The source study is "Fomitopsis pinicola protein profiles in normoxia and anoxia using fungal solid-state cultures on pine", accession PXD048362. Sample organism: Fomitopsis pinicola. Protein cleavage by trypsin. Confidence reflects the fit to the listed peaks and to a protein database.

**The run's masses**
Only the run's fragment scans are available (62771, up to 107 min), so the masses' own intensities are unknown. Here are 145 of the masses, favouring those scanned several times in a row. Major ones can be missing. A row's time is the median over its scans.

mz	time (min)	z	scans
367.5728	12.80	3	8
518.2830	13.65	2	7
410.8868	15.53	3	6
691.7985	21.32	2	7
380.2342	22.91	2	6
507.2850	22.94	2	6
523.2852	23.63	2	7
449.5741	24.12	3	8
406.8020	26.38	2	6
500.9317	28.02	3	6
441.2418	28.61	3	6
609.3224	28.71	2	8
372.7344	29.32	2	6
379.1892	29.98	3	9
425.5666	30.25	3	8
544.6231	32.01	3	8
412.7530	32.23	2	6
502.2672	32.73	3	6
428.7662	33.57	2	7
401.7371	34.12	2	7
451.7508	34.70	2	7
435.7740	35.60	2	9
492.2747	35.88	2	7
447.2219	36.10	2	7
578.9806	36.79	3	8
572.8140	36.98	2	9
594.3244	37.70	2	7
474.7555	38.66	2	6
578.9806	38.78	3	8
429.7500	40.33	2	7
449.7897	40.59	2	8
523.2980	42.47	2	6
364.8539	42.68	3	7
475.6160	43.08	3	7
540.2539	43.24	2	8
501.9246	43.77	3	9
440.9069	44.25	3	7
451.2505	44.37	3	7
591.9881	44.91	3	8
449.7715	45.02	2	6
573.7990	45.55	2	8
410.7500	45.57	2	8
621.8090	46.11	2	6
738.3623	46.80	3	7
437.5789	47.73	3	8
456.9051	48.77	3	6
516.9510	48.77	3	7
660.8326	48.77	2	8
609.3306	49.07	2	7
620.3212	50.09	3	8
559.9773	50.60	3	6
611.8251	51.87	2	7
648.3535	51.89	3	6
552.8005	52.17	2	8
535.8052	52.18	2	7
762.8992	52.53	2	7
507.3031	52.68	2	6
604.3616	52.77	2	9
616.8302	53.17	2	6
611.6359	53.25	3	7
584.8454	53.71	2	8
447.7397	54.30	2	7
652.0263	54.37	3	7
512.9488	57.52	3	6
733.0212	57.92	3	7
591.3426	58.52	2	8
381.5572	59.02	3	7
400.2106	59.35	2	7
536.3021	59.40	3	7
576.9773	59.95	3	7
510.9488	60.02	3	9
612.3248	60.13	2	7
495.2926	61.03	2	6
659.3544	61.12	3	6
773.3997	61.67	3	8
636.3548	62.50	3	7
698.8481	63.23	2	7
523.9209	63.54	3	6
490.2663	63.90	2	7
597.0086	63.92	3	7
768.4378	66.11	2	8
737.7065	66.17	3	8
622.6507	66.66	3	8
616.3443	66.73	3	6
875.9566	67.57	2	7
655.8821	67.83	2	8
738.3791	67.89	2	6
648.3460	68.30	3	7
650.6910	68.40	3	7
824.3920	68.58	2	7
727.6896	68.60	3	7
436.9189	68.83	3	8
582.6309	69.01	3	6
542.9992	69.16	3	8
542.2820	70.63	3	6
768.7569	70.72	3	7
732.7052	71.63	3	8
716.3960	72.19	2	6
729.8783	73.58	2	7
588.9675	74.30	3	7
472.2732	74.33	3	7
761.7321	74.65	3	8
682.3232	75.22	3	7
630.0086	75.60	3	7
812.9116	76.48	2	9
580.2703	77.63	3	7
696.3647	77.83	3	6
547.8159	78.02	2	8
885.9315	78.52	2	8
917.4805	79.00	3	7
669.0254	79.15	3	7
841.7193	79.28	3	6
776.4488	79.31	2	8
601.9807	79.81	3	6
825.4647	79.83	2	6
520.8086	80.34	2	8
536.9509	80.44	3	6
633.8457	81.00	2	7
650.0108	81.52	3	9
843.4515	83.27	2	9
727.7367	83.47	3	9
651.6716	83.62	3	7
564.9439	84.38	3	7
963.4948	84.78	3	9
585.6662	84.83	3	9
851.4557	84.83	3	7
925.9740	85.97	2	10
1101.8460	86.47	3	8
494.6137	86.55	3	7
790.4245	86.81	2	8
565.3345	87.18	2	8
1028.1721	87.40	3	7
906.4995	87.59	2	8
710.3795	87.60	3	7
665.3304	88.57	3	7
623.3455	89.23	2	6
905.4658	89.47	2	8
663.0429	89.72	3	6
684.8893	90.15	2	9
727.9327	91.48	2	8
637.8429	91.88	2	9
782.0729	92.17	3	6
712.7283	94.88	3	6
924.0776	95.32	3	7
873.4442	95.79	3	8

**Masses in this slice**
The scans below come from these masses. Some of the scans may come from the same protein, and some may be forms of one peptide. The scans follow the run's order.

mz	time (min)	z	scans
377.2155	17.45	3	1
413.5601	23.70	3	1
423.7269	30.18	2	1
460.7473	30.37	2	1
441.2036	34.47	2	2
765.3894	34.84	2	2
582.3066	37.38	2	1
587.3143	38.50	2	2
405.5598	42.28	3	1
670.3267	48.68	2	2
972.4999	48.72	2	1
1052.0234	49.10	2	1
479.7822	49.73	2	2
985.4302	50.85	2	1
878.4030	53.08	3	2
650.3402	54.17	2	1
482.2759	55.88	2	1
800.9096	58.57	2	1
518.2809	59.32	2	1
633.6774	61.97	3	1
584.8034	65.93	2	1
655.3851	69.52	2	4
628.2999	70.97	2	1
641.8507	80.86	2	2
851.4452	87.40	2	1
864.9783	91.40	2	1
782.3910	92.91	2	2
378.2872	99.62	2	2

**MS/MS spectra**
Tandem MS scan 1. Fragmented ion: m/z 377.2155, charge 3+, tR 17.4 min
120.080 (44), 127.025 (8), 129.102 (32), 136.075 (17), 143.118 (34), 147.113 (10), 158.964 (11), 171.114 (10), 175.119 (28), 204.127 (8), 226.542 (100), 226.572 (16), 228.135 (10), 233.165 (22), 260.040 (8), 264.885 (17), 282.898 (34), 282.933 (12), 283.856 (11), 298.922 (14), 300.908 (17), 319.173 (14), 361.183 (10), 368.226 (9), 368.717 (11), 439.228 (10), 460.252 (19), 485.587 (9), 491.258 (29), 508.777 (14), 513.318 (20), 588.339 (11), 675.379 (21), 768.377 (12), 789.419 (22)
Ion assignments: 175.119 y1; 361.183 y3; 460.252 y4; 675.379 y6; 789.419 y7; 508.777 y10(2+); 171.114 b2; 228.135 b3; 143.118 a2
Candidate: LGGINSKVEGR [99%]

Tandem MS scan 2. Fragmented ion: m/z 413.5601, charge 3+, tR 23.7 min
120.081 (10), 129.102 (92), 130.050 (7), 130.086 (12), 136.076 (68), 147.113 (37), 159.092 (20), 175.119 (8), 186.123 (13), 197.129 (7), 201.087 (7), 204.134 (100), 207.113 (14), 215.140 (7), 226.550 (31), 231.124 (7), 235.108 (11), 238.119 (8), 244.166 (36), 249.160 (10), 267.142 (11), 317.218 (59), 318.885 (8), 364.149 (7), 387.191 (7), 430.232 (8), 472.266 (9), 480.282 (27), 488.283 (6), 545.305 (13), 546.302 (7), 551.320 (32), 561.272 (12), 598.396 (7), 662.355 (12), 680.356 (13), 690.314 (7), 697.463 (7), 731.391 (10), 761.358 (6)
Ion assignments: 175.119 y1; 488.283 y4; 545.305 y5; 731.391 y6; 546.302 y9-18(2+); 215.140 a2; 159.092 imm(W)
Candidate: EIKHWGDVVR [70%]
Probably mixed in: MKETAEAYLGK, charge 3, m/z 414.21; its peaks: 147.113 y1; 204.134 y2; 317.218 y3; 480.282 y4; 551.320 y5; 561.272 b5; 690.314 b6

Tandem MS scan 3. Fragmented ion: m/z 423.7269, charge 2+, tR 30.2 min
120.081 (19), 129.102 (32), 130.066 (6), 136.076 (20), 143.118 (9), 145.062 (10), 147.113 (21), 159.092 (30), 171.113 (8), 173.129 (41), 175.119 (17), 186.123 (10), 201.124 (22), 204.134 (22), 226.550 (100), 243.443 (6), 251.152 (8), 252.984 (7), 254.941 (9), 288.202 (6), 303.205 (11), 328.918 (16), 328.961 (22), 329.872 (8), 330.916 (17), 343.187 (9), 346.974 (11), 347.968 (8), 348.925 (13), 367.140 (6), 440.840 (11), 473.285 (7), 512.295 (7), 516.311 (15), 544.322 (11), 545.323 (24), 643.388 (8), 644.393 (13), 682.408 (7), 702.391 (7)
Ion assignments: 147.113 y1; 204.134 y2; 303.205 y3; 516.311 y5; 702.391 y6; 145.062 b2; 129.102 y1-18; 186.123 y2-18; 343.187 y6-17(2+); 159.092 imm(W)
Candidate: GSWNVVGK [99%]

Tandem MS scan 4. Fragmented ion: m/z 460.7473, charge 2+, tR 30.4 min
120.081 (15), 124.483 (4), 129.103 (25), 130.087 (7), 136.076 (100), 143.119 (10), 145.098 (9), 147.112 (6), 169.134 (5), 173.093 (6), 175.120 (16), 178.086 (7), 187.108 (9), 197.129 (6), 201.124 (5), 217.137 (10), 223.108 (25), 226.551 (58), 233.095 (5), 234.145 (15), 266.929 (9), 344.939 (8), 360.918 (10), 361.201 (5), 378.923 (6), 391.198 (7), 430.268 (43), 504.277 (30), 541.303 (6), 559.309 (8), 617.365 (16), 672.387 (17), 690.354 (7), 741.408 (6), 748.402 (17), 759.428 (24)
Ion assignments: 175.120 y1; 391.198 y3; 504.277 y4; 617.365 y5; 748.402 y6; 173.093 b2; 145.098 a2
Candidate: ATMIITDR [75%]; or ATMLITDR [25%]
The I/L forms fit the peaks equally well.

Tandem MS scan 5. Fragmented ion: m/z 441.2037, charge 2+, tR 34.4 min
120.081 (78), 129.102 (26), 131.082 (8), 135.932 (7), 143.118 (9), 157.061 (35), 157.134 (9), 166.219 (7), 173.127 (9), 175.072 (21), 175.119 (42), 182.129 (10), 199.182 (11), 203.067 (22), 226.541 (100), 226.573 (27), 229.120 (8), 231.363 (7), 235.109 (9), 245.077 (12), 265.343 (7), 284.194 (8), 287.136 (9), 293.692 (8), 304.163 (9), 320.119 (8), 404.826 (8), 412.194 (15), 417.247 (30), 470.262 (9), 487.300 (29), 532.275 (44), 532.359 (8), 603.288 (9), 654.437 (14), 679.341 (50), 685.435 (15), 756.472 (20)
Ion assignments: 175.119 y1; 304.163 y2; 417.247 y3; 532.275 y4; 679.341 y5; 203.067 b2; 287.136 y2-17; 175.072 a2; 229.120 int(DL); 120.081 imm(F)
Candidate: SDFDLER [99%]

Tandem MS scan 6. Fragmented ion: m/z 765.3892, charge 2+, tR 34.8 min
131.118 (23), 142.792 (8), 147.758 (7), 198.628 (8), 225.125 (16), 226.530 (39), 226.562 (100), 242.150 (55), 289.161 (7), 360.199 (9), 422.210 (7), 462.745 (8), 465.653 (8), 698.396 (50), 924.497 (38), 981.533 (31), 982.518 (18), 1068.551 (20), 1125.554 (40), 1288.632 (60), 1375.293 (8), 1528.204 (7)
Ion assignments: 289.161 y2; 360.199 y3; 698.396 y6; 924.497 y8; 462.745 y8(2+); 1068.551 y10; 1125.554 y11; 1288.632 y12; 242.150 b2; 225.125 b2-17
Candidate: IQYGSGPEPIQANR [99%]

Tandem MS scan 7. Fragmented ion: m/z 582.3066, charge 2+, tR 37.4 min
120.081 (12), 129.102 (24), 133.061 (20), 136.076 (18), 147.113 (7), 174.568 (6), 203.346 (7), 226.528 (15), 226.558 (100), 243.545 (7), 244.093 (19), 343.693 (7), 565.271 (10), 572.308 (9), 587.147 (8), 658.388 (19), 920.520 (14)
Ion assignments: 147.113 y1; 658.388 y6; 920.520 y8; 244.093 b2; 129.102 y1-18; 136.076 imm(Y)
Candidate: DQYVNNVALK [90%]

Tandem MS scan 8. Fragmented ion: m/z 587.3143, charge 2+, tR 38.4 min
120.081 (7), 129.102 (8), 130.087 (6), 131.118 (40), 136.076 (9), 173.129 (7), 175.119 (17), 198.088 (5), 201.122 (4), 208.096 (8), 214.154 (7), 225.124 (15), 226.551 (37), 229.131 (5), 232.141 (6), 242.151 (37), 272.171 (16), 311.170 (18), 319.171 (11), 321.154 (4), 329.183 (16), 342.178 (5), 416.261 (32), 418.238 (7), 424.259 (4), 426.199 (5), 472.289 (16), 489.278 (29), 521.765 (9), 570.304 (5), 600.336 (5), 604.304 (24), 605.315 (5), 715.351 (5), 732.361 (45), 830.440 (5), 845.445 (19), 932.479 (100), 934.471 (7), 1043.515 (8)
Ion assignments: 175.119 y1; 232.141 y2; 319.171 y3; 418.238 y4; 489.278 y5; 604.304 y6; 732.361 y7; 845.445 y8; 932.479 y9; 242.151 b2; 329.183 b3; 1043.515 y10-17; 521.765 y10-18(2+); 225.124 b2-17; 311.170 b3-18; 424.259 b4-18; 214.154 a2; 173.129 int(SI-28); 201.122 int(SI)
Candidate: LQSIQDAVSGR [99%]

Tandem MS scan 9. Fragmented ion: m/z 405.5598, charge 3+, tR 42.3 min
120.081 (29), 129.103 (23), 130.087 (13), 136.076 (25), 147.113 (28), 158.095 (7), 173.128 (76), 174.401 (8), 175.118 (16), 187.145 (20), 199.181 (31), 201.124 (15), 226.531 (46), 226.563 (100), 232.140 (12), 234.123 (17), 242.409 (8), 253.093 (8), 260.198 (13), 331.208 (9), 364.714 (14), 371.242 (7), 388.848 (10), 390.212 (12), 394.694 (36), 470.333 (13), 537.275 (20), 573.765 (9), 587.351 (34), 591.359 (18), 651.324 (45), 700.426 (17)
Ion assignments: 175.118 y1; 232.140 y2; 390.212 y4; 537.275 y5; 651.324 y6; 394.694 y7(2+); 201.124 b2; 158.095 y1-17; 173.128 a2; 120.081 imm(F)
Candidate: SLLLHNFGTGR [99%]

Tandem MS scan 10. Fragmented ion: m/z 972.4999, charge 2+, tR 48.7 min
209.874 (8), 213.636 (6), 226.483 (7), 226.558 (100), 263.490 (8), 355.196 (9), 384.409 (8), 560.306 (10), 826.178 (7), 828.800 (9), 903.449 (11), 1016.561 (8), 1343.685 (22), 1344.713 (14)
Ion assignments: 560.306 y6; 903.449 y10; 1343.685 y14; 355.196 b4-18
Candidate: GITTVEPTELGAQSPSASAK [60%]

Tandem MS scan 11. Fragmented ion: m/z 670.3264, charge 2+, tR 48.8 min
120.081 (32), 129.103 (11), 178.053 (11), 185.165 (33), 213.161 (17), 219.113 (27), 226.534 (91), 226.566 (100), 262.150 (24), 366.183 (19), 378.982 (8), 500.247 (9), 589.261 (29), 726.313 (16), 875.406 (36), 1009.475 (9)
Ion assignments: 875.406 y8; 219.113 b2; 366.183 b3; 129.103 y1-18; 120.081 imm(F)
Candidate: AFFVPNGSQNMK [90%]

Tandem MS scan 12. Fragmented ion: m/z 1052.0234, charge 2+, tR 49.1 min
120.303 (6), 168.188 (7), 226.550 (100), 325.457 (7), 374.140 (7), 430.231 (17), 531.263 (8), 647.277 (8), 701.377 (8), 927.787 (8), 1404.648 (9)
Ion assignments: 430.231 y4; 701.377 y7; 1404.648 y13
Candidate: LTNVATVEQNC(cam)ATGLTPEGK [60%]

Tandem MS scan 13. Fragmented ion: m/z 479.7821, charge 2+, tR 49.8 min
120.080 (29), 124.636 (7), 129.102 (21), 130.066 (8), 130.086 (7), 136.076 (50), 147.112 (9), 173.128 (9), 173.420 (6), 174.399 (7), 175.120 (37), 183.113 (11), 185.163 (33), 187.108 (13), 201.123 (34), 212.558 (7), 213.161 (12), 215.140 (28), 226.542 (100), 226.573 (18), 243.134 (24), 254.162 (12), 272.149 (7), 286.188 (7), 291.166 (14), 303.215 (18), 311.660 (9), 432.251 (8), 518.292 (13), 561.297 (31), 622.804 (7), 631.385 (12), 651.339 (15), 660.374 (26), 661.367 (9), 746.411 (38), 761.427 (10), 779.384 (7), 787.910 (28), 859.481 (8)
Ion assignments: 147.112 y1; 291.166 y3; 518.292 y6; 631.385 y7; 746.411 y8; 859.481 y9; 213.161 b2; 129.102 y1-18; 130.086 y1-17; 185.163 a2
Candidate: VLDLGGIGSK [99%]

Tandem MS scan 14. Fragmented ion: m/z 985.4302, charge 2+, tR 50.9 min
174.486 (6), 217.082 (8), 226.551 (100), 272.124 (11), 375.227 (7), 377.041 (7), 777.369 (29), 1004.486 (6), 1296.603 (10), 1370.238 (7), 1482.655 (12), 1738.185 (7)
Ion assignments: 375.227 y3; 777.369 y7; 1004.486 y9; 1296.603 y11; 1482.655 y13; 272.124 b3
Candidate: DGVSEGEYEQVSEGEIDK [90%]

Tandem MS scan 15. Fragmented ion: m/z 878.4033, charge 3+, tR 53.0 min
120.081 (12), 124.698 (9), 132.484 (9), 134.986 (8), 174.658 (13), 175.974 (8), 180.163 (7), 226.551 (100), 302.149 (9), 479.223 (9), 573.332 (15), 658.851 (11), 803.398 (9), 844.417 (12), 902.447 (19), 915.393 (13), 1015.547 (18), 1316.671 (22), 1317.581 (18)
Ion assignments: 573.332 y6; 803.398 y8; 902.447 y9; 1015.547 y10; 1316.671 y13; 658.851 y13(2+); 915.393 b9; 302.149 int(PGF); 120.081 imm(F)
Candidate: RPDEADSSGNC(cam)QPGFIVDDGIANAK [90%]

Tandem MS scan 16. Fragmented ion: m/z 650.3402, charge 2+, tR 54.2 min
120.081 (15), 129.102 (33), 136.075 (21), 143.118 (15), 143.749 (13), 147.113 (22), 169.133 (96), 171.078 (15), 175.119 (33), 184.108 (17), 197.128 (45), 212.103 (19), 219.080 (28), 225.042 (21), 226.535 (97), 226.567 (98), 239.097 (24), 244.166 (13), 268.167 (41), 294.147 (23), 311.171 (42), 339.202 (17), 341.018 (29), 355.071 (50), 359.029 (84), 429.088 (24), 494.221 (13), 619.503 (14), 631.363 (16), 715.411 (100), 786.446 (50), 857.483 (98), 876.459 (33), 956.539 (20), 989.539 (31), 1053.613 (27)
Ion assignments: 175.119 y1; 715.411 y7; 786.446 y8; 857.483 y9; 1053.613 y11; 219.080 a2; 268.167 int(PVA); 339.202 int(PVAA)
Candidate: DMPVAAPVSSGLR [99%]

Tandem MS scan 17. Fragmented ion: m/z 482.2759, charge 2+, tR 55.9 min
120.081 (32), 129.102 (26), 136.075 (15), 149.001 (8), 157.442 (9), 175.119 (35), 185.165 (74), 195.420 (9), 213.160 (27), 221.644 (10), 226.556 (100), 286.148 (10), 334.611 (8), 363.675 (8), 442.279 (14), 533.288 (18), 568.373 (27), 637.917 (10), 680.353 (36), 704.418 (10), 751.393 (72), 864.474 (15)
Ion assignments: 175.119 y1; 533.288 y4; 680.353 y5; 751.393 y6; 864.474 y7; 213.160 b2; 286.148 y2-17; 185.165 a2; 120.081 imm(F)
Candidate: VLAFMVQR [99%]

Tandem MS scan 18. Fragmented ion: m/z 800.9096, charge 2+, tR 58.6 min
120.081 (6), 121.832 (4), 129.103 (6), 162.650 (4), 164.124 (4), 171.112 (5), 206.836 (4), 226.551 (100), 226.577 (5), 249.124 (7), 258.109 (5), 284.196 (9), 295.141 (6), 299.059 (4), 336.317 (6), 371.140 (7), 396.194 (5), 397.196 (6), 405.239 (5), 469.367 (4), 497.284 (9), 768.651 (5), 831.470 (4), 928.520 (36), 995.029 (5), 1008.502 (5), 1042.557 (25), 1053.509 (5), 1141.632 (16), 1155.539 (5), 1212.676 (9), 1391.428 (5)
Ion assignments: 831.470 y8; 928.520 y9; 1042.557 y10; 1141.632 y11; 1212.676 y12; 258.109 b3; 371.140 b4-18
Candidate: EAGMAVNPSALTINGR [90%]

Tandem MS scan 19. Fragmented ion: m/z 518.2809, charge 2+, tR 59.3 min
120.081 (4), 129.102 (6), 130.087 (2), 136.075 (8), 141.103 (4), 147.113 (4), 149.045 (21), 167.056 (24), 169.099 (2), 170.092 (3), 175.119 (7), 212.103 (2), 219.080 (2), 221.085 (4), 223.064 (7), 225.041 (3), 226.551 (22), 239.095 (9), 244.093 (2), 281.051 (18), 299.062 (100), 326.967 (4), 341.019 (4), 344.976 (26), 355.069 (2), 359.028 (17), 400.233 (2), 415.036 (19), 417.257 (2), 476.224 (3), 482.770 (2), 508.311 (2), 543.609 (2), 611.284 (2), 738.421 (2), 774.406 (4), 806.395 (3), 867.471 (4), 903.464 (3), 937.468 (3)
Ion assignments: 147.113 y1; 508.311 y4; 738.421 y6; 867.471 y7; 482.770 y8(2+); 169.099 b2; 129.102 y1-18; 130.087 y1-17; 141.103 a2; 120.081 imm(F)
Candidate: APEVMLTFK [75%]; or APEIMLSFK [5%]
More than one peptide fits the precursor and some of the fragments.

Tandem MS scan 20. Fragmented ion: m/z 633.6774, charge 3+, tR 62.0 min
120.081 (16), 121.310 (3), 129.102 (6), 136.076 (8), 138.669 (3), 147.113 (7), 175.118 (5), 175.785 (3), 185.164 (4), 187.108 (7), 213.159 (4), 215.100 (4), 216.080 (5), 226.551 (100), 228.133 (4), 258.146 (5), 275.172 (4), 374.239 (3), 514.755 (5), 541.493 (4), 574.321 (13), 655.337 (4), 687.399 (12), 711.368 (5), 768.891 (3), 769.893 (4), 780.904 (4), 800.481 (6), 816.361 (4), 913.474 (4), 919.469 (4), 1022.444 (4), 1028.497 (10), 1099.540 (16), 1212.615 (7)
Ion assignments: 147.113 y1; 275.172 y2; 574.321 y5; 687.399 y6; 228.133 b2; 1212.615 b11; 129.102 y1-18; 258.146 y2-17
Candidate: (ac)-GKSQSKLSPEQLADLQK [90%]

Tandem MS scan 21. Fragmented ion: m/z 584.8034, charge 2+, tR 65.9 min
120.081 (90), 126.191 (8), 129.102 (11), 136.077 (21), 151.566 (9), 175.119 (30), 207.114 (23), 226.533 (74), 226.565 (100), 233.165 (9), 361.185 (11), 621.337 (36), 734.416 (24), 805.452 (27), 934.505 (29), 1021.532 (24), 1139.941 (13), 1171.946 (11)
Ion assignments: 175.119 y1; 361.185 y3; 621.337 y5; 734.416 y6; 805.452 y7; 934.505 y8; 1021.532 y9; 207.114 a2; 120.081 imm(F)
Candidate: FSEALFIADR [99%]

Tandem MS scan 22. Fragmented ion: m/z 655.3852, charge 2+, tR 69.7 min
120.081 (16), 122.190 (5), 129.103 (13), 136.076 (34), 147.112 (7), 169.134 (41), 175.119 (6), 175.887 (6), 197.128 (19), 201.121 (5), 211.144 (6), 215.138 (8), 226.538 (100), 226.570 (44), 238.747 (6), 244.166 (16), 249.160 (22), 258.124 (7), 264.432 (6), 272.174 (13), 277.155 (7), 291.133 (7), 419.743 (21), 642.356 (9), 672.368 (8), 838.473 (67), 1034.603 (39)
Ion assignments: no ion series assigned
Candidate: unassigned

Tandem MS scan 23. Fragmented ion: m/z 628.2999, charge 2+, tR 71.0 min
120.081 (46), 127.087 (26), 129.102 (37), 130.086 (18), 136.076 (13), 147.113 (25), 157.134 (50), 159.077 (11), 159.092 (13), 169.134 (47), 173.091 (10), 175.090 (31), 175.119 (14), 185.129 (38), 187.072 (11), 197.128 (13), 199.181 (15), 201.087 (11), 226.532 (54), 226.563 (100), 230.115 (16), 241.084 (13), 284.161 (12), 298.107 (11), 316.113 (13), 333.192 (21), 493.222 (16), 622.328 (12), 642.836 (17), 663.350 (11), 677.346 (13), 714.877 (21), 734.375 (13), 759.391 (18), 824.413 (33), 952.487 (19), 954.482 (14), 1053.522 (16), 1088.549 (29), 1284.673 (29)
Ion assignments: 147.113 y1; 333.192 y2; 493.222 y3; 677.346 y5; 824.413 y6; 1053.522 y8; 129.102 y1-18; 130.086 y1-17; 175.090 a2; 120.081 imm(F); 159.092 imm(W)
Candidate: AMTQFALC(cam)WK [99%]

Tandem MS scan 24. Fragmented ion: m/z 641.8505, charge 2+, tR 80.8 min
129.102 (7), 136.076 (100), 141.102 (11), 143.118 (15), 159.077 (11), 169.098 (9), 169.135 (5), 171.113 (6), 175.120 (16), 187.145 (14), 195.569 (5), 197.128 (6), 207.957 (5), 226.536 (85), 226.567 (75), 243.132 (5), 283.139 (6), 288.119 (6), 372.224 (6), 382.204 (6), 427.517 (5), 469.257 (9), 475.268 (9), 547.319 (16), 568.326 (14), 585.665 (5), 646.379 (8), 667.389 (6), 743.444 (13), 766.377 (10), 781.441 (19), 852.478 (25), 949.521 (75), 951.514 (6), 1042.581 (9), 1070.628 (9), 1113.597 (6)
Ion assignments: 175.120 y1; 469.257 y3; 568.326 y4; 667.389 y5; 781.441 y6; 852.478 y7; 949.521 y8; 475.268 y8(2+); 171.113 b2; 143.118 a2; 141.102 int(PA-28); 169.098 int(PA); 283.139 int(PAN); 136.076 imm(Y)
Candidate: GLYPANVVFFR [99%]
Probably mixed in: TGELLDHILGEPVSATLR, charge 3, m/z 641.02; its peaks: 159.077 b2; 288.119 b3; 547.319 y5; 743.444 y7; 766.377 b7

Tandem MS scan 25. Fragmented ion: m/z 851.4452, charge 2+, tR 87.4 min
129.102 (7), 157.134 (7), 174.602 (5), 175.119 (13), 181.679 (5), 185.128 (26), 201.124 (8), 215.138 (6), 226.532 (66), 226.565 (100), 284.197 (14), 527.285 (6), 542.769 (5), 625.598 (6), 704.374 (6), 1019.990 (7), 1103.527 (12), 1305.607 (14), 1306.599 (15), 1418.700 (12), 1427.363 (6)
Ion assignments: 175.119 y1; 704.374 y5; 1305.607 y11; 1418.700 y12; 185.128 b2; 284.197 b3; 157.134 a2; 1306.599 y11 isotope
Candidate: IAVLSDADNVWTELR [90%]

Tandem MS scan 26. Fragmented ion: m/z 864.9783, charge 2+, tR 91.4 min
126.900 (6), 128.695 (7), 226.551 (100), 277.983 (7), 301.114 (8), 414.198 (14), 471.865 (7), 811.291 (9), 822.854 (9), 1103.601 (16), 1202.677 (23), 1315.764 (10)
Ion assignments: 1103.601 y11; 1202.677 y12; 1315.764 y13; 301.114 b3; 414.198 b4
Candidate: DGQLIVGDAISSVSVLR [90%]

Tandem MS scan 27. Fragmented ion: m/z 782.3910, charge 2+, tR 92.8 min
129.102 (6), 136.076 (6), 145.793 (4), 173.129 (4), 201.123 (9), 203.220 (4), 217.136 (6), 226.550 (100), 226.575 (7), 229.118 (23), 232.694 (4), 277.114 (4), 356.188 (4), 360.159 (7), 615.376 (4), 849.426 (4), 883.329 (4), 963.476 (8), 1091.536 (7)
Ion assignments: 849.426 y7; 963.476 y8; 1091.536 y9; 229.118 b2; 360.159 b3; 129.102 y1-18; 201.123 a2
Candidate: VEMIQNLEDMLTK [90%]

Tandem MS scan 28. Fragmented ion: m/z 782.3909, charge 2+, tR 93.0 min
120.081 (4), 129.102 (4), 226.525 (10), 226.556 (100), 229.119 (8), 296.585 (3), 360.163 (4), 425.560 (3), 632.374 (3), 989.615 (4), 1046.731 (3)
Ion assignments: 229.119 b2; 360.163 b3; 129.102 y1-18
Candidate: VEMIQNLEDMLTK [60%]

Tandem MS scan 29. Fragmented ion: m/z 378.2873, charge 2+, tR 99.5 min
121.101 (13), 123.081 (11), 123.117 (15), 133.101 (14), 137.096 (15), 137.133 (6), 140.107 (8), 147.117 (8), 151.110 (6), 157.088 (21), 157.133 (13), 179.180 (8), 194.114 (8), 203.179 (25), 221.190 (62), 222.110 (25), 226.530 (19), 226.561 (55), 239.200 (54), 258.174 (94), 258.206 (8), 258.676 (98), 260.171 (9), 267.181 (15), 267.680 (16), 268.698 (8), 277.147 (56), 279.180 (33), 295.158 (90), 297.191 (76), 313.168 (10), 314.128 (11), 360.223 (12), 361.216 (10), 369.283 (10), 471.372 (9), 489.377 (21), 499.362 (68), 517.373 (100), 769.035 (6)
Ion assignments: no ion series assigned
Candidate: not identified

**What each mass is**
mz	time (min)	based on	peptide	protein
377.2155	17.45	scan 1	LGGINSKVEGR	Piwi domain-containing protein (S8EPA5)
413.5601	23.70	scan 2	EIKHWGDVVR (uncertain)	Piwi domain-containing protein (S8EPA5), if the peptide is right
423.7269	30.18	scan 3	GSWNVVGK	Piwi domain-containing protein (S8EPA5)
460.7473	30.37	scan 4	ATMIITDR (I or L uncertain)	Sec1-like protein (S8FXI3)
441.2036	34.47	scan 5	SDFDLER	Piwi domain-containing protein (S8EPA5)
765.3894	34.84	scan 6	IQYGSGPEPIQANR	Piwi domain-containing protein (S8EPA5)
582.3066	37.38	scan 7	DQYVNNVALK	Piwi domain-containing protein (S8EPA5)
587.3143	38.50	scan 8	LQSIQDAVSGR	Piwi domain-containing protein (S8EPA5)
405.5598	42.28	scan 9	SLLLHNFGTGR	DNA damage-binding protein 1 (S8EJ22)
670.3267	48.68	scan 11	AFFVPNGSQNMK	Piwi domain-containing protein (S8EPA5)
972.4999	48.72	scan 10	GITTVEPTELGAQSPSASAK (uncertain)	DNA damage-binding protein 1 (S8EJ22), if the peptide is right
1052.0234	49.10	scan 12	LTNVATVEQNC(cam)ATGLTPEGK (uncertain)	Sec1-like protein (S8FXI3), if the peptide is right
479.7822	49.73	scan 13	VLDLGGIGSK	Sec1-like protein (S8FXI3)
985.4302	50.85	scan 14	DGVSEGEYEQVSEGEIDK	Piwi domain-containing protein (S8EPA5)
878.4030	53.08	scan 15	RPDEADSSGNC(cam)QPGFIVDDGIANAK	Piwi domain-containing protein (S8EPA5)
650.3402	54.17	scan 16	DMPVAAPVSSGLR	Sec1-like protein (S8FXI3)
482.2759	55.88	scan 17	VLAFMVQR	Sec1-like protein (S8FXI3)
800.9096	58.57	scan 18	EAGMAVNPSALTINGR	Piwi domain-containing protein (S8EPA5)
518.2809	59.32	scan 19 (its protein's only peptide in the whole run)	APEVMLTFK (uncertain)	Mitogen-activated protein kinase (A0A165LNL8), if the peptide is right (rests on one peptide)
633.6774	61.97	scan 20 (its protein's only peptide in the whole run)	(ac)-GKSQSKLSPEQLADLQK	Calcium-binding protein NCS-1 (A0A165MR05) (rests on one peptide)
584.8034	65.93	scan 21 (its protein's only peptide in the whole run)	FSEALFIADR	Pre-mRNA-processing protein 45 (S8E6J4) (rests on one peptide)
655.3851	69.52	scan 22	not assigned	-
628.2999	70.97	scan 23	AMTQFALC(cam)WK	Piwi domain-containing protein (S8EPA5)
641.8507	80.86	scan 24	GLYPANVVFFR	Piwi domain-containing protein (S8EPA5)
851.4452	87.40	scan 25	IAVLSDADNVWTELR	Sec1-like protein (S8FXI3)
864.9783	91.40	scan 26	DGQLIVGDAISSVSVLR	DNA damage-binding protein 1 (S8EJ22)
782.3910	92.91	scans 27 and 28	VEMIQNLEDMLTK	Piwi domain-containing protein (S8EPA5)
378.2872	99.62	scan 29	not assigned	-

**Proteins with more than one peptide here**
- Scans 1, 3, 5, 6, 7, 8, 11, 14, 15, 18, 23, 24 and 27: 13 peptides of Piwi domain-containing protein (FOMPIDRAFT_1026829, S8EPA5, Fomitopsis schrenkii). These scans cover residues 26-37, 216-226, 240-255, 262-283, 376-385, 390-400, 453-504, 556-580 and 679-685 of its 704 residues. Scans 2 and 28 may belong here too.
- Scans 4, 13, 16, 17 and 25: 5 peptides of Sec1-like protein (FOMPIDRAFT_1142934, S8FXI3, Fomitopsis schrenkii). These scans cover residues 249-256, 279-286, 331-345, 559-571 and 652-661 of its 742 residues. Scan 12 may belong here too.
- Scans 9 and 26: 2 peptides of DNA damage-binding protein 1 (FOMPIDRAFT_1027396, S8EJ22, Fomitopsis schrenkii). These scans cover residues 740-750 and 1042-1058 of its 1254 residues. Scan 10 may belong here too.